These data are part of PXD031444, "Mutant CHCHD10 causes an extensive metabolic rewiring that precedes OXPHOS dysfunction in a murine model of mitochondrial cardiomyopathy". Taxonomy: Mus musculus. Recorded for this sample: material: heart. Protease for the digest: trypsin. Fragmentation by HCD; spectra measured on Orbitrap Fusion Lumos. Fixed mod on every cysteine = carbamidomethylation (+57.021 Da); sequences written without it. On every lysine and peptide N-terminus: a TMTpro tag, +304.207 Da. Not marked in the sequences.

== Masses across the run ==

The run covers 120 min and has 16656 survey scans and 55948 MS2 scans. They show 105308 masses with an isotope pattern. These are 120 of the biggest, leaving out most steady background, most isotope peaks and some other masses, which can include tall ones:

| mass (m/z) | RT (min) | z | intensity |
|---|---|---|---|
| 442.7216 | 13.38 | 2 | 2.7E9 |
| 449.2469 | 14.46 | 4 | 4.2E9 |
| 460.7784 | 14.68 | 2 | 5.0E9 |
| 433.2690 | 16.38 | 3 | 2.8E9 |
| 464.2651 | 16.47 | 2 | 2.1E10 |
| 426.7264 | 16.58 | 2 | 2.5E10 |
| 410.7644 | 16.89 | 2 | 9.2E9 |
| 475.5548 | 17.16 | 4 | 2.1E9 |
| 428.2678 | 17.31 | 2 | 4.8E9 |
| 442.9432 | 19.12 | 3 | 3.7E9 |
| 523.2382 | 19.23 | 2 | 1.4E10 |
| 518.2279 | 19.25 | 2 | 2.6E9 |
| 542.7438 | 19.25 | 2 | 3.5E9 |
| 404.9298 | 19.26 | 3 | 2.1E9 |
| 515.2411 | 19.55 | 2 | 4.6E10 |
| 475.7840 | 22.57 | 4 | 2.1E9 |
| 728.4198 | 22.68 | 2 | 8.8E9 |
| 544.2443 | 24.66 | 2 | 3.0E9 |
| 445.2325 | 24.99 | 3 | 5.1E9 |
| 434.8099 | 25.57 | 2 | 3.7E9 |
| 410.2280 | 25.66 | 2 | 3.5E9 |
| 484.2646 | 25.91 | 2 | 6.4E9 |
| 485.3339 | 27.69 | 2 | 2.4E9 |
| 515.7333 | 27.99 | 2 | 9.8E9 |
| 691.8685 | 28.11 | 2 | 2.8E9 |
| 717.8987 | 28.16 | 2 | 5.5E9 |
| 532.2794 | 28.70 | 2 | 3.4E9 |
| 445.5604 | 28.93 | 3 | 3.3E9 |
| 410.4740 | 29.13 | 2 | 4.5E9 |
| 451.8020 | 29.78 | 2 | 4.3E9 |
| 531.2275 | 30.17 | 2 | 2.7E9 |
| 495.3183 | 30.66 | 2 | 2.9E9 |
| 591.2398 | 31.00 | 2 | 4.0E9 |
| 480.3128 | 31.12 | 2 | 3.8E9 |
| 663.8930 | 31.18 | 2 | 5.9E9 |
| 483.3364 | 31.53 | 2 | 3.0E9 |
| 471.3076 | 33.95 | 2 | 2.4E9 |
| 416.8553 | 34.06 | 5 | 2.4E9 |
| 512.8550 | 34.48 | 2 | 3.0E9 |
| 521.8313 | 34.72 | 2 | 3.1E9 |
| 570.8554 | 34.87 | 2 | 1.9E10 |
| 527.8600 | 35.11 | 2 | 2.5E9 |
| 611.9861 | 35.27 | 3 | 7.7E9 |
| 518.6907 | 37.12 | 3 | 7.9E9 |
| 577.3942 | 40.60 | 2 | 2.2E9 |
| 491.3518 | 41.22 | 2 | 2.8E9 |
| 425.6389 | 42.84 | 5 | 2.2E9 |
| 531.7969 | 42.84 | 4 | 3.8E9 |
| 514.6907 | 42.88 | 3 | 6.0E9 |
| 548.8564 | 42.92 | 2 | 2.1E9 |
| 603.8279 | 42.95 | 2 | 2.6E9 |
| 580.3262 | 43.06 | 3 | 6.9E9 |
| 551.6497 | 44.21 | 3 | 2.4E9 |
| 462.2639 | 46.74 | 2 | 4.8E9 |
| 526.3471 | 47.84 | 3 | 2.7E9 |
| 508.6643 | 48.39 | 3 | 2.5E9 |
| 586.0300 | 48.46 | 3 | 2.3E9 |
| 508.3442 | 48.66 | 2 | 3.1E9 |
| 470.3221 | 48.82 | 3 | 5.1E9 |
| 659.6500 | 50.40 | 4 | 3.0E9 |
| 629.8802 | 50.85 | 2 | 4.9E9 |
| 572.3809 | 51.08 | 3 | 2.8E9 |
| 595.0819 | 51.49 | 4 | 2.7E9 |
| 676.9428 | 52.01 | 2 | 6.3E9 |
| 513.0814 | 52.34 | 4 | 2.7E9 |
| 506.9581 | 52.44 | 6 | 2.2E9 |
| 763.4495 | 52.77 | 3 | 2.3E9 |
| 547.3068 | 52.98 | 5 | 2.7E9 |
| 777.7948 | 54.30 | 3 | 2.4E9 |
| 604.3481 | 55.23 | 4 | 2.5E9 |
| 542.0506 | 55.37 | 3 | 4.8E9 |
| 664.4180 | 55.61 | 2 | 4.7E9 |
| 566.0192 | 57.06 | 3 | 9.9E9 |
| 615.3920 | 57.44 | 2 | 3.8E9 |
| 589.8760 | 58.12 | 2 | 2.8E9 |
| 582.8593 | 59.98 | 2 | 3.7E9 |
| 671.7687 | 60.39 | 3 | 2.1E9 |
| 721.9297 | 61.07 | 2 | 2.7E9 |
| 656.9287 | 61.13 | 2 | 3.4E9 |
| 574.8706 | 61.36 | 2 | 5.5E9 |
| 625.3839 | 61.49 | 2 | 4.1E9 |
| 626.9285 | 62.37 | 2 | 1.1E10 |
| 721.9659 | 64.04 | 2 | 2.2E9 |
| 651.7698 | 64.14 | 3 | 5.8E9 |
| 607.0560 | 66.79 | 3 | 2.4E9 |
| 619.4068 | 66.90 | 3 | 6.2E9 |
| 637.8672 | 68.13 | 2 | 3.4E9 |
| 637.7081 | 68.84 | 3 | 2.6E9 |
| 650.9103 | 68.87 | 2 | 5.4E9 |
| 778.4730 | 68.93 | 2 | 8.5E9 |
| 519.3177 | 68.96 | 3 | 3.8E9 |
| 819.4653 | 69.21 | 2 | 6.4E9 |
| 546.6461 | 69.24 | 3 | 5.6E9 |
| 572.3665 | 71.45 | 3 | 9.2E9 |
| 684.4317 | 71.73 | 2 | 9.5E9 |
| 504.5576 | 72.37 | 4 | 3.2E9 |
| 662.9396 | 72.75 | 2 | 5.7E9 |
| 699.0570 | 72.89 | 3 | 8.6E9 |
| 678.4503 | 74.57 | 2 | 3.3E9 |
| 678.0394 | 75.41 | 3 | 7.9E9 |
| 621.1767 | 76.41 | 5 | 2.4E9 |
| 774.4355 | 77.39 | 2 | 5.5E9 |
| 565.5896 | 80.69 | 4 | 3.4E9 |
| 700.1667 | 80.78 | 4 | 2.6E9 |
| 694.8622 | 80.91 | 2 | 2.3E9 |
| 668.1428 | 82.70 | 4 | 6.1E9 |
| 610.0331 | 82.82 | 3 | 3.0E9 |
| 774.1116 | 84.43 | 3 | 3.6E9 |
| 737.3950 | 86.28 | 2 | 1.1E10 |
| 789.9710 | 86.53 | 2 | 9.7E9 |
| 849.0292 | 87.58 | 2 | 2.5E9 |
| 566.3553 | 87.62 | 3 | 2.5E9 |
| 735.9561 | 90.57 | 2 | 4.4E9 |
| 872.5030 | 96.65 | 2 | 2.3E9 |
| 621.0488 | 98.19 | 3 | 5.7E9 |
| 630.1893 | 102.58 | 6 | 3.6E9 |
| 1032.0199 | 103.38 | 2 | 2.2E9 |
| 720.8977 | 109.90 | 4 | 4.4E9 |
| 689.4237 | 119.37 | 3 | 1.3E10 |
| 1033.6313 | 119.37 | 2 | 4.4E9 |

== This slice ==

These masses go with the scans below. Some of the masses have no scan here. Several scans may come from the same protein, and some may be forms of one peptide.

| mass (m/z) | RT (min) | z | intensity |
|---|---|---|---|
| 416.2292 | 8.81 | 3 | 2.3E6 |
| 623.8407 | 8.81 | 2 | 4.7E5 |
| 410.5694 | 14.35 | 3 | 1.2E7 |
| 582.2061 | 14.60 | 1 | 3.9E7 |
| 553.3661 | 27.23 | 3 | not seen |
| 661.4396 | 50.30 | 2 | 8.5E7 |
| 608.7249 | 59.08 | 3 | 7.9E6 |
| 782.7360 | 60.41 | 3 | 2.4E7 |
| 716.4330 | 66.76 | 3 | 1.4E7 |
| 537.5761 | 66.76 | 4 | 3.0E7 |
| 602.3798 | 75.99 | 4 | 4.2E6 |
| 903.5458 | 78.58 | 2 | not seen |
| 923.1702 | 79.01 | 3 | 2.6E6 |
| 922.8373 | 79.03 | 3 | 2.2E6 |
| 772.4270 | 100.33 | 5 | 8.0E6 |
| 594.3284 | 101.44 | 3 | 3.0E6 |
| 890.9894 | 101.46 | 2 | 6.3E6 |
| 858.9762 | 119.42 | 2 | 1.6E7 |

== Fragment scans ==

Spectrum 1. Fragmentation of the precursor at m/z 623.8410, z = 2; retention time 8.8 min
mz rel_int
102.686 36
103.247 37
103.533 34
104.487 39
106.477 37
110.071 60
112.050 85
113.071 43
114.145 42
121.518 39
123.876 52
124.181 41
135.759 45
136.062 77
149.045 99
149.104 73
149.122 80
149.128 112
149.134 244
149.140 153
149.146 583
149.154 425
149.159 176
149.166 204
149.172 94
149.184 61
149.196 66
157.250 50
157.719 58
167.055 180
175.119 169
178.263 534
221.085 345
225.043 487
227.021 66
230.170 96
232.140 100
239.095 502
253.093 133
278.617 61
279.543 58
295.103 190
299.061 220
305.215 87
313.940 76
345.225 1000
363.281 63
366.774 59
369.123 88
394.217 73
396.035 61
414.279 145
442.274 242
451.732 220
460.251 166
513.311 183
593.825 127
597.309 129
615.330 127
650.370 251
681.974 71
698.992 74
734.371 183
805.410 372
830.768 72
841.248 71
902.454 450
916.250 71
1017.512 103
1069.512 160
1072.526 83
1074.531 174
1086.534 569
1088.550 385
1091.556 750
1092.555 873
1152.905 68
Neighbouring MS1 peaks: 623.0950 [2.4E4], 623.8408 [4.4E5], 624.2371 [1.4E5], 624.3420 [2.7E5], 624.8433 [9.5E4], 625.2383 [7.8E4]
ID: HAHHDLGR, 0.99
Explained peaks: 110.071 is immonium H, 175.119 is y1, 232.140 is y2, 305.215 is intact tag, 345.225 is y3, 394.217 is b4^2+, 414.279 is a1, 442.274 is b1, 451.732 is b5^2+, 460.251 is y4, 513.311 is b2, 597.309 is y5, 615.330 is precursor-NH3^2+, 650.370 is b3, 734.371 is y6, 805.410 is y7, 902.454 is b5

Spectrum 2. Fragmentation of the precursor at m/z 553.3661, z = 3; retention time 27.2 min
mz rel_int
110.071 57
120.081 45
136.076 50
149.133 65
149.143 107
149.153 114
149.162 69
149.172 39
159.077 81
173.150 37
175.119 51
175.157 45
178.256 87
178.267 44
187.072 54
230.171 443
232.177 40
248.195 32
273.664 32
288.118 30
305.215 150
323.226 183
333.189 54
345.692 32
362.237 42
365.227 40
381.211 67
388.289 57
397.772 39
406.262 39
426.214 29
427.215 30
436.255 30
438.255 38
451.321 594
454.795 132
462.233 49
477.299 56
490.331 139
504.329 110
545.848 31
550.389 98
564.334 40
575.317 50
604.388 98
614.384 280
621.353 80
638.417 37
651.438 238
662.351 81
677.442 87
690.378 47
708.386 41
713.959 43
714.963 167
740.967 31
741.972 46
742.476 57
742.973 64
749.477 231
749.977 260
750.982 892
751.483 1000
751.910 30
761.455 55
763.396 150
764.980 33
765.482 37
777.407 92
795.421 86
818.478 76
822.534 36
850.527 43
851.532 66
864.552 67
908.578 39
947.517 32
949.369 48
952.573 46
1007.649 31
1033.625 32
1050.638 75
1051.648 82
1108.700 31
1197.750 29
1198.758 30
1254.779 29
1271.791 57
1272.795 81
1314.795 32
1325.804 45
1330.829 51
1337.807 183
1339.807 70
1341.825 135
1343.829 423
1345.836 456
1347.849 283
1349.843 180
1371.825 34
ID: GKNVTVK, 0.90
Explained peaks: 305.215 is intact tag, 362.237 is b1, 397.772 is b2^2+, 451.321 is y1, 454.795 is b3^2+, 504.329 is b4^2+, 545.848 is b5-H2O^2+, 550.389 is y2, 604.388 is b6^2+, 651.438 is y3, 864.552 is y5, 908.578 is b3, 1007.649 is b4, 1108.700 is b5

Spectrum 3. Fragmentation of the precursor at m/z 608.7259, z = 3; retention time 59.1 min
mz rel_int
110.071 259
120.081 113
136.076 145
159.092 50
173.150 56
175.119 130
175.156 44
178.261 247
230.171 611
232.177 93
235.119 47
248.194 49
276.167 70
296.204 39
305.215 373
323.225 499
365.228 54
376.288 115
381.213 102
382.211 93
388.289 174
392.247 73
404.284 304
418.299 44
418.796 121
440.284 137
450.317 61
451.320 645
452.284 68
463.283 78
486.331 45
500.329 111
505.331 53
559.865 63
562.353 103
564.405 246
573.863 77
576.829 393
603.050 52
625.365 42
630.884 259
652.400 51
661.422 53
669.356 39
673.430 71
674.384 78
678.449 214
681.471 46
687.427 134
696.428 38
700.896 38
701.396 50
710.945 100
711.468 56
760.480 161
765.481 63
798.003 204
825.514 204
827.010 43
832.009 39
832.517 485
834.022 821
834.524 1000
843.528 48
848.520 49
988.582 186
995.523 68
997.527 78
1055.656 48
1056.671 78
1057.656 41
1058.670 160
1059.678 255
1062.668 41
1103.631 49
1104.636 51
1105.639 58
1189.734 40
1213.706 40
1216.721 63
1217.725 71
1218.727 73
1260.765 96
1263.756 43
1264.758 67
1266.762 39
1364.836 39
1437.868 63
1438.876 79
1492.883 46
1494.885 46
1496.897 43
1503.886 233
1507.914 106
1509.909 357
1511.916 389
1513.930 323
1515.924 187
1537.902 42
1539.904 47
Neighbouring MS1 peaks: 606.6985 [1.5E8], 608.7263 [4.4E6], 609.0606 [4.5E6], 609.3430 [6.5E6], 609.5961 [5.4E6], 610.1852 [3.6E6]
ID: VKYFNIK, 0.99
Explained peaks: 120.081 is immonium F, 136.076 is immonium Y, 305.215 is intact tag, 376.288 is a1, 404.284 is b1, 418.796 is b2^2+, 451.320 is y1, 500.329 is b3^2+, 564.405 is y2, 573.863 is b4^2+, 603.050 is precursor-NH3^3+, 630.884 is b5^2+, 661.422 is y3-NH3, 678.449 is y3, 687.427 is b6^2+, 710.945 is y6^2+, 825.514 is y4, 988.582 is y5, 1260.765 is b5

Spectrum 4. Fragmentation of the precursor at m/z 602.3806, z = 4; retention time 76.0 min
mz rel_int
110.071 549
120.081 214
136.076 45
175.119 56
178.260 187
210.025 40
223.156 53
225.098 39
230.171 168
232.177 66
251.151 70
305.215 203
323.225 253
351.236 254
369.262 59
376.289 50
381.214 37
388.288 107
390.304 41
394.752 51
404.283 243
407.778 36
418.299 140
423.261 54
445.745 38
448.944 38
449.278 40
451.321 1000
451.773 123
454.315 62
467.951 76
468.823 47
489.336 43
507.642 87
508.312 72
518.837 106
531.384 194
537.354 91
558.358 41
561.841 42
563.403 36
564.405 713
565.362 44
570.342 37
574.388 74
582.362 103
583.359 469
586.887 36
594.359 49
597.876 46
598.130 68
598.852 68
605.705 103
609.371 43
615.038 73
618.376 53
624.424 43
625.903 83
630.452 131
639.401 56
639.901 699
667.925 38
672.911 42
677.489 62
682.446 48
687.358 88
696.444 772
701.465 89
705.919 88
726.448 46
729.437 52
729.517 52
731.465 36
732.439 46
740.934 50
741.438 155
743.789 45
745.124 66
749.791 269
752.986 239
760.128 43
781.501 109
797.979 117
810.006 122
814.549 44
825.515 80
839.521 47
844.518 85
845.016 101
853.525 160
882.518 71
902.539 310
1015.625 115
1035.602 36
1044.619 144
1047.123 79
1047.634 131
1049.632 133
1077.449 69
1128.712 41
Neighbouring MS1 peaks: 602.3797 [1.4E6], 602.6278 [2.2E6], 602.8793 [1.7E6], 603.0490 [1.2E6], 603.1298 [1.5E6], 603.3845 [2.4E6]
ID: KGLEELLIGGSHLK, 0.99
Explained peaks: 110.071 is immonium H, 223.156 is internal-HL-CO, 225.098 is internal-SH, 251.151 is internal-HL, 305.215 is intact tag, 351.236 is y3^2+, 369.262 is b1^2+, 394.752 is y4^2+, 423.261 is y5^2+, 451.321 is y1, 451.773 is y6^2+, 454.315 is b3^2+, 508.312 is y7^2+, 518.837 is b4^2+, 564.405 is y2, 583.359 is b5^2+, 597.876 is precursor-H2O^4+, 598.130 is precursor-H2O^4+ isotope, 615.038 is b12^3+, 639.901 is b6^2+, 696.444 is b7^2+, 701.465 is y3, 741.438 is y11-H2O^2+, 752.986 is b8^2+, 781.501 is b9^2+, 797.979 is y12-H2O^2+, 810.006 is b10^2+, 844.518 is b11-H2O^2+, 845.016 is b11-NH3^2+, 853.525 is b11^2+, 902.539 is y6, 1015.625 is y7, 1128.712 is y8

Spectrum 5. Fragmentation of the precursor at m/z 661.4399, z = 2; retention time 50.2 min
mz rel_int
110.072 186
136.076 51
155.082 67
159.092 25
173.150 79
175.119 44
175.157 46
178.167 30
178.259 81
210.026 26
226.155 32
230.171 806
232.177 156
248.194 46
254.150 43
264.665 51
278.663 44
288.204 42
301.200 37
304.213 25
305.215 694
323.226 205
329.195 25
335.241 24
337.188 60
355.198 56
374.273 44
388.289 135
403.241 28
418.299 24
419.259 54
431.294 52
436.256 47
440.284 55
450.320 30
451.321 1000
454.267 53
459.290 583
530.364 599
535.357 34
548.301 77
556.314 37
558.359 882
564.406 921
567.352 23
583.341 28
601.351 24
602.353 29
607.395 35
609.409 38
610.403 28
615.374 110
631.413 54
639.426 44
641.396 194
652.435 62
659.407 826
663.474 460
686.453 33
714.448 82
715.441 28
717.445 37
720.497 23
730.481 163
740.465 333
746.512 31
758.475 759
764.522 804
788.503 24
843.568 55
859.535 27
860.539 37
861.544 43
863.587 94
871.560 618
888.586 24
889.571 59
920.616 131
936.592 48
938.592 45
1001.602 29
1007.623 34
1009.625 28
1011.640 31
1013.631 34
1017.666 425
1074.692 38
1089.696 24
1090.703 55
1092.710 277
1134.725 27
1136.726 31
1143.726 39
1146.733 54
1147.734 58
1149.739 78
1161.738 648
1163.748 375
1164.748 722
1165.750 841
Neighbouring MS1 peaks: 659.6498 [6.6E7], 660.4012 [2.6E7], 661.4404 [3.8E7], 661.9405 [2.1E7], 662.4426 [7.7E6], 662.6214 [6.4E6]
ID: PGVTVLK, 0.99
Explained peaks: 305.215 is intact tag, 374.273 is a1, 431.294 is a2, 451.321 is y1, 459.290 is b2, 530.364 is a3, 558.359 is b3, 564.406 is y2, 631.413 is a4, 641.396 is b4-H2O, 652.435 is precursor-H2O^2+, 659.407 is b4, 663.474 is y3, 730.481 is a5, 740.465 is b5-H2O, 746.512 is y4-H2O, 758.475 is b5, 764.522 is y4, 843.568 is a6, 863.587 is y5, 871.560 is b6, 920.616 is y6

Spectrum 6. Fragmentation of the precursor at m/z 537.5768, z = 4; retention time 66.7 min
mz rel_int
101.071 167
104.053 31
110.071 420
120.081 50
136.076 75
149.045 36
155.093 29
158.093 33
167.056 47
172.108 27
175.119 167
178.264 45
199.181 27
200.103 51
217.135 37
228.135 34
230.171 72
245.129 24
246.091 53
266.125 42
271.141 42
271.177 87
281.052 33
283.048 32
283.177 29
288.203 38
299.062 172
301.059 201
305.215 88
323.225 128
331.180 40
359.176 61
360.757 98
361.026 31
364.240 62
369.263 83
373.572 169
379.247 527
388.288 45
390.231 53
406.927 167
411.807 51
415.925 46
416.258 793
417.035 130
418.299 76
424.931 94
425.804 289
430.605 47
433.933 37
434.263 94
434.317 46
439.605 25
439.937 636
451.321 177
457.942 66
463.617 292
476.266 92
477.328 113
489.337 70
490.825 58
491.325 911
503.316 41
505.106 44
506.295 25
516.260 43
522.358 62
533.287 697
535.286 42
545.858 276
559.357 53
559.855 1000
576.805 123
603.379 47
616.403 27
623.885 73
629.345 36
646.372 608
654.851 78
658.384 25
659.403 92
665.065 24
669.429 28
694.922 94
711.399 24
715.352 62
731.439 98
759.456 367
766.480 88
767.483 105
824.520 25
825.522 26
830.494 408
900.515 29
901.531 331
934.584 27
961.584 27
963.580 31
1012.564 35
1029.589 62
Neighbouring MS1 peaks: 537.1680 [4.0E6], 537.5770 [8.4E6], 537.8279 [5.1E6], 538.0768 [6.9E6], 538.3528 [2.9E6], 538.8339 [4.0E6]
ID: KLMHQAALLGGMIR, 0.99
Explained peaks: 101.071 is immonium Q, 104.053 is immonium M, 110.071 is immonium H, 158.093 is y1-NH3, 172.108 is internal-QA-CO, 175.119 is y1, 200.103 is internal-QA, 228.135 is internal-LGG, 246.091 is internal-GGM, 266.125 is internal-HQ, 271.141 is internal-QAA, 271.177 is y2-NH3, 288.203 is y2, 305.215 is intact tag, 359.176 is internal-LGGM, 369.263 is b1^2+, 373.572 is b4^3+, 416.258 is b5^3+, 425.804 is b2^2+, 439.937 is b6^3+, 463.617 is b7^3+, 476.266 is y4, 491.325 is b3^2+, 516.260 is y5-NH3, 533.287 is y5, 559.855 is b4^2+, 623.885 is b5^2+, 629.345 is y6-NH3, 646.372 is y6, 659.403 is b6^2+, 694.922 is b7^2+, 759.456 is y7, 830.494 is y8, 901.531 is y9, 1012.564 is y10-NH3, 1029.589 is y10

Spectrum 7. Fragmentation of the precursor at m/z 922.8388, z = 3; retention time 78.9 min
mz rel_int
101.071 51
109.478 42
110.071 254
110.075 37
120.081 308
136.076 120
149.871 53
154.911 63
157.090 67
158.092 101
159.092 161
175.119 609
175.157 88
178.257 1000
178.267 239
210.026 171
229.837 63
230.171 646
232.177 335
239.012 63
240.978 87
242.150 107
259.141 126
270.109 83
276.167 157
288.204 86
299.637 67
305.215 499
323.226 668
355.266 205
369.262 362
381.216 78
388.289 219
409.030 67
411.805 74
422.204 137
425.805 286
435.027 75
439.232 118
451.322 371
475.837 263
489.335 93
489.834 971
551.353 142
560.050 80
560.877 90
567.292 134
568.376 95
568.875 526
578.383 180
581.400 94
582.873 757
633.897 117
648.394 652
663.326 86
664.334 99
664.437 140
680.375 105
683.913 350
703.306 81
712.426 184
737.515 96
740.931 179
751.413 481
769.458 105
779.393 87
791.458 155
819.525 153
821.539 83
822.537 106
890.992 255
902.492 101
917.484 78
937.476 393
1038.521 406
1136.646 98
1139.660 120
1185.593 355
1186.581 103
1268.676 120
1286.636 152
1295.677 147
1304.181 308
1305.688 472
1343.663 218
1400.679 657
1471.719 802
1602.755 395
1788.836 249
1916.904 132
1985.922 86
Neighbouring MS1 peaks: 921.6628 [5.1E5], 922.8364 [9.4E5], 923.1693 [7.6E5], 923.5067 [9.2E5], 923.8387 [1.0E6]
ID: KLQWMAGGTFTGEALQYTR, 0.99
Explained peaks: 101.071 is immonium Q, 120.081 is immonium F, 136.076 is immonium Y, 158.092 is y1-NH3, 159.092 is immonium W, 175.119 is y1, 242.150 is internal-LQ, 259.141 is y2-NH3, 276.167 is y2, 305.215 is intact tag, 369.262 is b1^2+, 422.204 is y3-NH3, 425.805 is b2^2+, 439.232 is y3, 489.834 is b3^2+, 567.292 is y4, 582.873 is b4^2+, 648.394 is b5^2+, 663.326 is y12-H2O^2+, 680.375 is y5, 683.913 is b6^2+, 712.426 is b7^2+, 737.515 is b1, 740.931 is b8^2+, 751.413 is y6, 791.458 is b9^2+, 937.476 is y8, 1038.521 is y9, 1185.593 is y10, 1286.636 is y11, 1343.663 is y12, 1400.679 is y13, 1471.719 is y14, 1602.755 is y15, 1788.836 is y16, 1916.904 is y17

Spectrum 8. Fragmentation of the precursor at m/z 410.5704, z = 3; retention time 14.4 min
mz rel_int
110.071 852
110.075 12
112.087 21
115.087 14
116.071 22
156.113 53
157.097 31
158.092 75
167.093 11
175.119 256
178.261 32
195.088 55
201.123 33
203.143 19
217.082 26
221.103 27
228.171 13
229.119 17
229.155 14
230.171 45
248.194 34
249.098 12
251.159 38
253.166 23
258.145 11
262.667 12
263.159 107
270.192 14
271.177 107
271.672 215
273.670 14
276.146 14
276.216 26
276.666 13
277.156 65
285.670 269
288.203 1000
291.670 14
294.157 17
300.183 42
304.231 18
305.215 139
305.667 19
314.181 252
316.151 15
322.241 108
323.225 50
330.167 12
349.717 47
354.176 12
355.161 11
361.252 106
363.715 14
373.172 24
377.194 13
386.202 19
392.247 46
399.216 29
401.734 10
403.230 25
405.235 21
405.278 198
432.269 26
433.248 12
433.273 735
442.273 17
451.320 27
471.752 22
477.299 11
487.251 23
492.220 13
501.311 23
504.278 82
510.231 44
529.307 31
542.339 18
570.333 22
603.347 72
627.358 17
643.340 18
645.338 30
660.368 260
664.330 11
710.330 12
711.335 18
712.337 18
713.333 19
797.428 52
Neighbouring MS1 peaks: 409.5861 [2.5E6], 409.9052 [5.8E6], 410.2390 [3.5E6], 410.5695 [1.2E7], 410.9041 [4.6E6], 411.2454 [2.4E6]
ID: QHGVTDLR, 0.99
Explained peaks: 110.071 is immonium H, 112.087 is immonium R-NH3, 157.097 is internal-GV, 158.092 is y1-NH3, 167.093 is internal-HG-CO, 175.119 is y1, 195.088 is internal-HG, 201.123 is internal-VT, 217.082 is internal-TD, 229.119 is internal-DL, 258.145 is internal-GVT, 270.192 is y2-H2O, 271.177 is y2-NH3, 276.666 is b2-H2O^2+, 277.156 is b2-NH3^2+, 285.670 is b2^2+, 288.203 is y2, 294.157 is internal-HGV, 305.215 is intact tag, 305.667 is b3-NH3^2+, 314.181 is b3^2+, 316.151 is internal-VTD, 330.167 is internal-TDL, 363.715 is b4^2+, 373.172 is internal-GVTD, 386.202 is y3-NH3, 399.216 is y7^2+, 403.230 is y3, 405.235 is b5-H2O^2+, 405.278 is a1, 433.273 is b1, 471.752 is b6^2+, 487.251 is y4-NH3, 504.278 is y4, 542.339 is a2, 570.333 is b2, 603.347 is y5, 627.358 is b3, 643.340 is y6-NH3, 660.368 is y6, 797.428 is y7

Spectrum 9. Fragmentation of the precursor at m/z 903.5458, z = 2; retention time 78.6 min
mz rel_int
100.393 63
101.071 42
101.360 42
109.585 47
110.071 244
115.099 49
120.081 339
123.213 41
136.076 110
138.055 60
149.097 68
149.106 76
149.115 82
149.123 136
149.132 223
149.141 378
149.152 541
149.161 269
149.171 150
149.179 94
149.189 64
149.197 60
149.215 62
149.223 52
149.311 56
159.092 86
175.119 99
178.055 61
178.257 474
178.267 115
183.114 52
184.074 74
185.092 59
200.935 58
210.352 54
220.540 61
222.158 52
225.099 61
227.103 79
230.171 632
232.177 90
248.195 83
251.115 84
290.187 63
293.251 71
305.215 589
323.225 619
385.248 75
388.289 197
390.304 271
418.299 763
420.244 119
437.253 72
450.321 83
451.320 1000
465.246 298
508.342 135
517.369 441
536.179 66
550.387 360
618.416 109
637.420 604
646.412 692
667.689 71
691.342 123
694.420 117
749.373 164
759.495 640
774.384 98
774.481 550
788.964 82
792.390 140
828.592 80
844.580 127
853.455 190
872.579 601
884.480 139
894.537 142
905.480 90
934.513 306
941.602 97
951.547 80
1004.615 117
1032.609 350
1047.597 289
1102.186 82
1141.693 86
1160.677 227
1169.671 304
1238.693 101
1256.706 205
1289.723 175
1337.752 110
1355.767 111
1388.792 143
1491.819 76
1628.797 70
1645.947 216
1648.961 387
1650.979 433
ID: LVELLCHSVK, 0.99
Explained peaks: 110.071 is immonium H, 225.099 is internal-HS, 305.215 is intact tag, 390.304 is a1, 418.299 is b1, 451.320 is y1, 517.369 is b2, 550.387 is y2, 618.416 is a3, 637.420 is y3, 646.412 is b3, 759.495 is b4, 774.481 is y4, 844.580 is a5, 872.579 is b5, 894.537 is precursor-H2O^2+, 934.513 is y5, 1004.615 is a6, 1032.609 is b6, 1047.597 is y6, 1160.677 is y7, 1169.671 is b7, 1238.693 is b8-H2O, 1256.706 is b8, 1289.723 is y8, 1337.752 is b9-H2O, 1355.767 is b9, 1388.792 is y9

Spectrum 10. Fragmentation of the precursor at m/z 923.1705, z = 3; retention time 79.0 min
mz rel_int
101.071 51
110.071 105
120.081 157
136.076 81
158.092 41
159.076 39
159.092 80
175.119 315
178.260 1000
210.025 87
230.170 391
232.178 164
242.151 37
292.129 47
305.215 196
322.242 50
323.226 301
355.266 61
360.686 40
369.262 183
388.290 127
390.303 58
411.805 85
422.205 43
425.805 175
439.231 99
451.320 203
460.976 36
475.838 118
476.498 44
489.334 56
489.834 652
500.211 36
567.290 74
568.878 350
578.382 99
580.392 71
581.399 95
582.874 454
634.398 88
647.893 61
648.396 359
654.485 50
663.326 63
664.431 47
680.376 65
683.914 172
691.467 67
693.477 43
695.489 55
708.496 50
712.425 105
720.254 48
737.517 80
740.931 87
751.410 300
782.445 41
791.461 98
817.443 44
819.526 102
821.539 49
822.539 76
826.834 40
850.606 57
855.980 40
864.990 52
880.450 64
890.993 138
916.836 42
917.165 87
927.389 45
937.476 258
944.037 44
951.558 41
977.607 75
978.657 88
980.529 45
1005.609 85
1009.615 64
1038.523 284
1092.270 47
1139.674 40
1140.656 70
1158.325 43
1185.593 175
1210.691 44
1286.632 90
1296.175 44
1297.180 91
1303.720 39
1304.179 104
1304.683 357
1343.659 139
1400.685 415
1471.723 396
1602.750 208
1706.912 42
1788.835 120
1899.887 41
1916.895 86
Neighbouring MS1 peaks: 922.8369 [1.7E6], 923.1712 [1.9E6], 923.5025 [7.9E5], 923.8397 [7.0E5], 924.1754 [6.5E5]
ID: KLQWMAGGTFTGEALQYTR with an M+1 precursor, 0.99
Explained peaks: 101.071 is immonium Q, 120.081 is immonium F, 136.076 is immonium Y, 158.092 is y1-NH3, 159.076 is internal-GT, 159.092 is immonium W, 175.119 is y1, 242.151 is internal-LQ, 292.129 is internal-QY, 305.215 is intact tag, 369.262 is b1^2+, 422.205 is y3-NH3, 425.805 is b2^2+, 439.231 is y3, 489.834 is b3^2+, 567.290 is y4, 582.874 is b4^2+, 648.396 is b5^2+, 663.326 is y12-H2O^2+, 680.376 is y5, 683.914 is b6^2+, 712.425 is b7^2+, 737.517 is b1, 740.931 is b8^2+, 751.410 is y6, 782.445 is b9-H2O^2+, 791.461 is b9^2+, 850.606 is b2, 855.980 is b10-H2O^2+, 864.990 is b10^2+, 880.450 is y7, 916.836 is precursor-H2O^3+, 917.165 is precursor-NH3^3+, 937.476 is y8, 944.037 is b12^2+, 978.657 is b3, 1038.523 is y9, 1185.593 is y10, 1286.632 is y11, 1343.659 is y12, 1400.685 is y13, 1471.723 is y14, 1602.750 is y15, 1788.835 is y16, 1899.887 is y17-NH3, 1916.895 is y17

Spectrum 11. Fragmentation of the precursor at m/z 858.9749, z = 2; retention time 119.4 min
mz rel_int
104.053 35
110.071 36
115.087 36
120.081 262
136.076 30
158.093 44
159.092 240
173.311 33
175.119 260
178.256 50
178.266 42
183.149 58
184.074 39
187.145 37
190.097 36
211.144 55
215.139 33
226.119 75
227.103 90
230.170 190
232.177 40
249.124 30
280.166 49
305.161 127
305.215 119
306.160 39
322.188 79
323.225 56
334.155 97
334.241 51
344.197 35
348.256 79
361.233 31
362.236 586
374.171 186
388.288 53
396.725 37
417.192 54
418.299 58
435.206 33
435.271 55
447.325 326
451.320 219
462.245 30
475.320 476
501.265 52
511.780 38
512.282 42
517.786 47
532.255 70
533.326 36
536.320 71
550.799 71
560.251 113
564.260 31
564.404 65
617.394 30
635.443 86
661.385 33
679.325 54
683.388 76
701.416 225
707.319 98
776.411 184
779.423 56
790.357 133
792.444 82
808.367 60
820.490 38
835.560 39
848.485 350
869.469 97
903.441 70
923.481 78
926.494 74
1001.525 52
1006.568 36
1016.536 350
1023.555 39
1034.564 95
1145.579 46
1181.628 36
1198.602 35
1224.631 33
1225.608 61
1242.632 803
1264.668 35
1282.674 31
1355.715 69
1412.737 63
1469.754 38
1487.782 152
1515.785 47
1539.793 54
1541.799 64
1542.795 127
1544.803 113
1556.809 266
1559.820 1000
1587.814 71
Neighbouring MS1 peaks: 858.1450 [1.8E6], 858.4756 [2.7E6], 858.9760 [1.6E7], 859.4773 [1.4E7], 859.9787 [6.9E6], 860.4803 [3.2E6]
ID: GIPEFWFTIFR, 0.99
Explained peaks: 120.081 is immonium F, 158.093 is y1-NH3, 159.092 is immonium W, 175.119 is y1, 183.149 is internal-IP-CO, 187.145 is internal-TI-CO, 211.144 is internal-IP, 215.139 is internal-TI, 227.103 is internal-PE, 249.124 is internal-FT, 305.161 is y2-NH3, 305.215 is intact tag, 306.160 is internal-FW-CO, 322.188 is y2, 334.155 is internal-FW, 334.241 is a1, 362.236 is b1, 374.171 is internal-PEF, 417.192 is internal-WFT-H2O, 435.206 is internal-WFT, 435.271 is y3, 447.325 is a2, 475.320 is b2, 536.320 is y4, 560.251 is internal-PEFW, 683.388 is y5, 701.416 is b4, 707.319 is internal-PEFWF, 808.367 is internal-PEFWFT, 820.490 is a5, 848.485 is b5, 869.469 is y6, 1006.568 is a6, 1016.536 is y7, 1034.564 is b6, 1145.579 is y8, 1181.628 is b7, 1224.631 is y9-H2O, 1225.608 is y9-NH3, 1242.632 is y9, 1264.668 is b8-H2O, 1282.674 is b8, 1355.715 is y10

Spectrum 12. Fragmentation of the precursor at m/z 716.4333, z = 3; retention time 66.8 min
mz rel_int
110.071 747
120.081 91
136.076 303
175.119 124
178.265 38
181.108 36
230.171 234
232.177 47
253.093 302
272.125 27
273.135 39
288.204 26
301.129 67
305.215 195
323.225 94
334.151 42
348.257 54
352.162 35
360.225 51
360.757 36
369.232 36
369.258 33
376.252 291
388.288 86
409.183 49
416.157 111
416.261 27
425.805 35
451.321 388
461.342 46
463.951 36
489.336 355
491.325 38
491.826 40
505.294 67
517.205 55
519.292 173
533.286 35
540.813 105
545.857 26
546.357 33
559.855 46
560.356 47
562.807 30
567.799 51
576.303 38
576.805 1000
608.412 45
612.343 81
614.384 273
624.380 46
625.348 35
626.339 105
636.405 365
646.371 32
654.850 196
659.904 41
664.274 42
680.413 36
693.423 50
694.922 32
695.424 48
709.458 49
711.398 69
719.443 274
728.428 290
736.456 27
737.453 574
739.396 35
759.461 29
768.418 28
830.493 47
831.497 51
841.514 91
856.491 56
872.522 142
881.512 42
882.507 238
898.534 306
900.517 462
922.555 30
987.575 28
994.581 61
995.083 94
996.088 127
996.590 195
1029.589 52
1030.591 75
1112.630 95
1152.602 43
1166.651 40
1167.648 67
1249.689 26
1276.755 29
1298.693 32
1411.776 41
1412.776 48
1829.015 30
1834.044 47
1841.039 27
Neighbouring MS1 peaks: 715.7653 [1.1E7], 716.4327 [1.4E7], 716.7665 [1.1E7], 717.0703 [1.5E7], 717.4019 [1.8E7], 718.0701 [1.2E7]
Same neutral mass as scan 6, in a different charge state and at about the same time. Recurring here: scan 6's b7^2+, y1, y2, y5, y6, y7, y8 and y10.
ID: KLMHQAALLGGMIR, 0.90
Explained peaks: 110.071 is immonium H, 175.119 is y1, 288.204 is y2, 305.215 is intact tag, 425.805 is b2^2+, 491.325 is b3^2+, 491.826 is b3^2+ isotope, 533.286 is y5, 559.855 is b4^2+, 560.356 is b4^2+ isotope, 646.371 is y6, 694.922 is b7^2+, 695.424 is b7^2+ isotope, 759.461 is y7, 830.493 is y8, 831.497 is y8 isotope, 1029.589 is y10, 1166.651 is y11

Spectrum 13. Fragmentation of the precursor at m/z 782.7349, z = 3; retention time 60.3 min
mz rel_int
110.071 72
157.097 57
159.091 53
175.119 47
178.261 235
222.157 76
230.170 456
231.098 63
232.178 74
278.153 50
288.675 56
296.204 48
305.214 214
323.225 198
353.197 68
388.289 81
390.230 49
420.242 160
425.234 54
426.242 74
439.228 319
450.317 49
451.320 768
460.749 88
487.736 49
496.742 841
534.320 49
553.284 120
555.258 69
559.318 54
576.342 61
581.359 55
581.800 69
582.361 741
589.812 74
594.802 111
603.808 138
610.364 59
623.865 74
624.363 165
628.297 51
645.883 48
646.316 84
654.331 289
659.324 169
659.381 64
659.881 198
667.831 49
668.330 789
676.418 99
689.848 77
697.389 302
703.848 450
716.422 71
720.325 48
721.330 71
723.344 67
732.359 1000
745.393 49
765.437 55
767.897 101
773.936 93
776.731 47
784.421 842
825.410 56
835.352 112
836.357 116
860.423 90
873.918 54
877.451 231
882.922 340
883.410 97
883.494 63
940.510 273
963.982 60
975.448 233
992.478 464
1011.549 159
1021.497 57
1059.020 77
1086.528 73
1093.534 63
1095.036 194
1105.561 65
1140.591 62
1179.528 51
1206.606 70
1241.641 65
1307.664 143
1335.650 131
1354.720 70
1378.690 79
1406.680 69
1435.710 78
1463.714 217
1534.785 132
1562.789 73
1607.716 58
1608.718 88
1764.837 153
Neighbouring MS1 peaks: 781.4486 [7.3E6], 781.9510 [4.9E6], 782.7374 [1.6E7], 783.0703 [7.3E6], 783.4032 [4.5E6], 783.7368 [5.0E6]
ID: DRWDDLTEAGVSDMK, 0.99
Explained peaks: 157.097 is internal-GV, 159.091 is immonium W, 231.098 is internal-TE, 288.675 is b2^2+, 305.214 is intact tag, 420.242 is b1, 439.228 is b4^2+, 451.320 is y1, 487.736 is b5-H2O^2+, 496.742 is b5^2+, 553.284 is b6^2+, 559.318 is b2-NH3, 576.342 is b2, 582.361 is y2, 594.802 is b7-H2O^2+, 603.808 is b7^2+, 659.324 is b8-H2O^2+, 668.330 is b8^2+, 697.389 is y3, 703.848 is b9^2+, 732.359 is b10^2+, 745.393 is b3-NH3, 776.731 is precursor-H2O^3+, 784.421 is y4, 825.410 is b12^2+, 860.423 is b4-NH3, 873.918 is b13-H2O^2+, 877.451 is b4, 882.922 is b13^2+, 883.494 is y5, 940.510 is y6, 963.982 is y14^2+, 975.448 is b5-NH3, 992.478 is b5, 1011.549 is y7, 1105.561 is b6, 1140.591 is y8, 1206.606 is b7, 1241.641 is y9, 1307.664 is a8, 1335.650 is b8, 1354.720 is y10, 1378.690 is a9, 1406.680 is b9, 1435.710 is a10, 1463.714 is b10, 1534.785 is a11, 1562.789 is b11, 1764.837 is b13

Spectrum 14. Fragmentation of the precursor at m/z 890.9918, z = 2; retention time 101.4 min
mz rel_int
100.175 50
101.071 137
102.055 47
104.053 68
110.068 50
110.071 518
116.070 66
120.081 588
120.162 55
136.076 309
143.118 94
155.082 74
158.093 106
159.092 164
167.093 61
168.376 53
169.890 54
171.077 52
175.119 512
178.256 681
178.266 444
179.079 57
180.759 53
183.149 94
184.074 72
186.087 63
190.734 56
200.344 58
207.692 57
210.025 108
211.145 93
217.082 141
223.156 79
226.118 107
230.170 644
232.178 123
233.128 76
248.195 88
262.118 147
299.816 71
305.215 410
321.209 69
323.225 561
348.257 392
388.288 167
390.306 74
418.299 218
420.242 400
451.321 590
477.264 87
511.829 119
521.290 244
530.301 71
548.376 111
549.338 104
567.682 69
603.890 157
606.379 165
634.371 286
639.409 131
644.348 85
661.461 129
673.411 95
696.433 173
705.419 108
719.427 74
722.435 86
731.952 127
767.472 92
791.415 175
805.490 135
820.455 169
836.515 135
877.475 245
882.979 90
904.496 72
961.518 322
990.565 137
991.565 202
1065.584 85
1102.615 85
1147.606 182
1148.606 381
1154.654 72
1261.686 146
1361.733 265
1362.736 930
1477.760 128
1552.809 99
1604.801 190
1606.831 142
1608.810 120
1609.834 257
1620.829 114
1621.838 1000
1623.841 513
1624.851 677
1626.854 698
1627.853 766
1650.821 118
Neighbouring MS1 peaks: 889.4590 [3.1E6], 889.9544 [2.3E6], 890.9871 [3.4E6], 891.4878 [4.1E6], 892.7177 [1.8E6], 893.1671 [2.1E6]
ID: DTLWGLFNNLQR, 0.99
Explained peaks: 101.071 is immonium Q, 120.081 is immonium F, 158.093 is y1-NH3, 159.092 is immonium W, 175.119 is y1, 305.215 is intact tag, 420.242 is b1, 521.290 is b2, 530.301 is y4, 606.379 is a3, 634.371 is b3, 644.348 is y5, 791.415 is y6, 820.455 is b4, 877.475 is b5, 904.496 is y7, 961.518 is y8, 990.565 is b6, 1147.606 is y9, 1361.733 is y11, 1606.831 is b11

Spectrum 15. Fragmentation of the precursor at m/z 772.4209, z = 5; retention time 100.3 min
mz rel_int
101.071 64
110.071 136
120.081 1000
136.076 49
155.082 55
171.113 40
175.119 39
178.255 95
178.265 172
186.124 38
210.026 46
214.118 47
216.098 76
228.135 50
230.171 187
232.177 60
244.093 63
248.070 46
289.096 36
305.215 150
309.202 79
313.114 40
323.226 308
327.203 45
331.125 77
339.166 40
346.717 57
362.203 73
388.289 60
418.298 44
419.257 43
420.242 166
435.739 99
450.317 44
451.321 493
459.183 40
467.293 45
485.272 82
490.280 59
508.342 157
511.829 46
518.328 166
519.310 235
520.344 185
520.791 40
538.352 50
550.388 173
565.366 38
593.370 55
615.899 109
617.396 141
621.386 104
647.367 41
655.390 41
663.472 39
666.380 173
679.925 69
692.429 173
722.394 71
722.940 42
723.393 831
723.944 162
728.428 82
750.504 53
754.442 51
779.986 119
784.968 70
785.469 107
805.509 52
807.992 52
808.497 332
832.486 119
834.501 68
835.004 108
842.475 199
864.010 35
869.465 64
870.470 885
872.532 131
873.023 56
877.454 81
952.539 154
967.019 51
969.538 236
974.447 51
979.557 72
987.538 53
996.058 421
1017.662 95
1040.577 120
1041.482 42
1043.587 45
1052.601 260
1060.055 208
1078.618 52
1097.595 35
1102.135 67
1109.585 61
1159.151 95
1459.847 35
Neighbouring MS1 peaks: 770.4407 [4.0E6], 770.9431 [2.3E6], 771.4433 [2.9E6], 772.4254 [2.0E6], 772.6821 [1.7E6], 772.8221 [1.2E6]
ID: DVFGFVAGSDQLNVISCQGLSQGRPGISLVK with an M+1 precursor, 0.55 / DVFGFVAGSDQ(+0.98)LNVISCQGLSQGRPGISLVK, 0.20 / DVFGFVAGSDQLN(+0.98)VISCQGLSQGRPGISLVK, 0.20
Either deamidation, or the instrument picked a heavier isotope.
Explained peaks for the leading candidate: 101.071 is immonium Q, 120.081 is immonium F, 155.082 is internal-PG, 171.113 is internal-VA, 186.124 is internal-NV-CO, 214.118 is internal-NV, 216.098 is internal-SQ, 228.135 is internal-LN, 244.093 is internal-DQ, 248.070 is internal-SC, 289.096 is internal-CQ, 305.215 is intact tag, 313.114 is internal-SDQ-H2O, 327.203 is internal-LNV, 331.125 is internal-SDQ, 420.242 is b1, 451.321 is y1, 519.310 is b2, 550.388 is y2, 615.899 is y9^2+, 663.472 is y3, 666.380 is b3, 679.925 is y10^2+, 723.393 is b4, 750.504 is y4, 779.986 is y12^2+, 808.497 is y13^2+, 842.475 is a5, 864.010 is y14-NH3^2+, 870.470 is b5, 872.532 is y14^2+, 952.539 is y15^2+, 969.538 is b6, 987.538 is y16-NH3^2+, 996.058 is y16^2+, 1017.662 is y7, 1040.577 is b7, 1043.587 is y17-H2O^2+, 1052.601 is y17^2+, 1097.595 is b8, 1102.135 is y18^2+, 1159.151 is y19^2+

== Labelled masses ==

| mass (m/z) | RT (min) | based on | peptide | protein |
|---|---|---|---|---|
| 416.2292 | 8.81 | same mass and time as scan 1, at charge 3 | HAHHDLGR | Hrc |
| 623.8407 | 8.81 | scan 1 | HAHHDLGR | Hrc |
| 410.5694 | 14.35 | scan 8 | QHGVTDLR | Mybpc3 |
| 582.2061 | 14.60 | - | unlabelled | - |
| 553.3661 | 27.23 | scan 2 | GKNVTVK | Nap1l4 |
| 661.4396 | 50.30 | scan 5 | PGVTVLK | Mybpc3 |
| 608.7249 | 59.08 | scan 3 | VKYFNIK | Txnrd2 |
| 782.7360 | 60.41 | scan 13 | DRWDDLTEAGVSDMK | Podxl |
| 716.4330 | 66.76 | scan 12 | KLMHQAALLGGMIR | Txnrd2 |
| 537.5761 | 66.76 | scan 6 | KLMHQAALLGGMIR | Txnrd2 |
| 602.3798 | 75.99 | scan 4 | KGLEELLIGGSHLK | Col6a1 |
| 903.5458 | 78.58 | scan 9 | LVELLCHSVK | Podxl |
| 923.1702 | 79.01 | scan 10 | KLQWMAGGTFTGEALQYTR with an M+1 precursor | Col6a1 |
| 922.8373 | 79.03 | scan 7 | KLQWMAGGTFTGEALQYTR | Col6a1 |
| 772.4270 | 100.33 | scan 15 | DVFGFVAGSDQLNVISCQGLSQGRPGISLVK with an M+1 precursor (uncertain) | Col6a1 |
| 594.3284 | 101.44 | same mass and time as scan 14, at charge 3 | DTLWGLFNNLQR | Mavs |
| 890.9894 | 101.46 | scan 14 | DTLWGLFNNLQR | Mavs |
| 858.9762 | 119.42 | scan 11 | GIPEFWFTIFR | Nap1l4 |

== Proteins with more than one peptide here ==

- Scans 2 and 11: 2 peptides of Nucleosome assembly protein 1-like 4 (Nap1l4, Q78ZA7). These scans cover residues 158-168 and 257-263 of its 375 residues.
- Scans 3, 6 and 12: 2 peptides of Thioredoxin reductase 2, mitochondrial (Txnrd2, Q9JLT4). These scans cover residues 95-108 and 152-158 of its 524 residues.
- Scans 4, 7, 10 and 15: 3 peptides of Collagen alpha-1(VI) chain (Col6a1, Q04857). These scans cover residues 134-147, 692-710 and 757-787 of its 1025 residues.
- Scans 5 and 8: 2 peptides of Myosin-binding protein C, cardiac-type (Mybpc3, Q3UIK0). These scans cover residues 2-8 and 343-350 of its 1278 residues.
- Scans 9 and 13: 2 peptides of Podocalyxin (Podxl, Q9R0M4). These scans cover residues 321-330 and 375-389 of its 503 residues.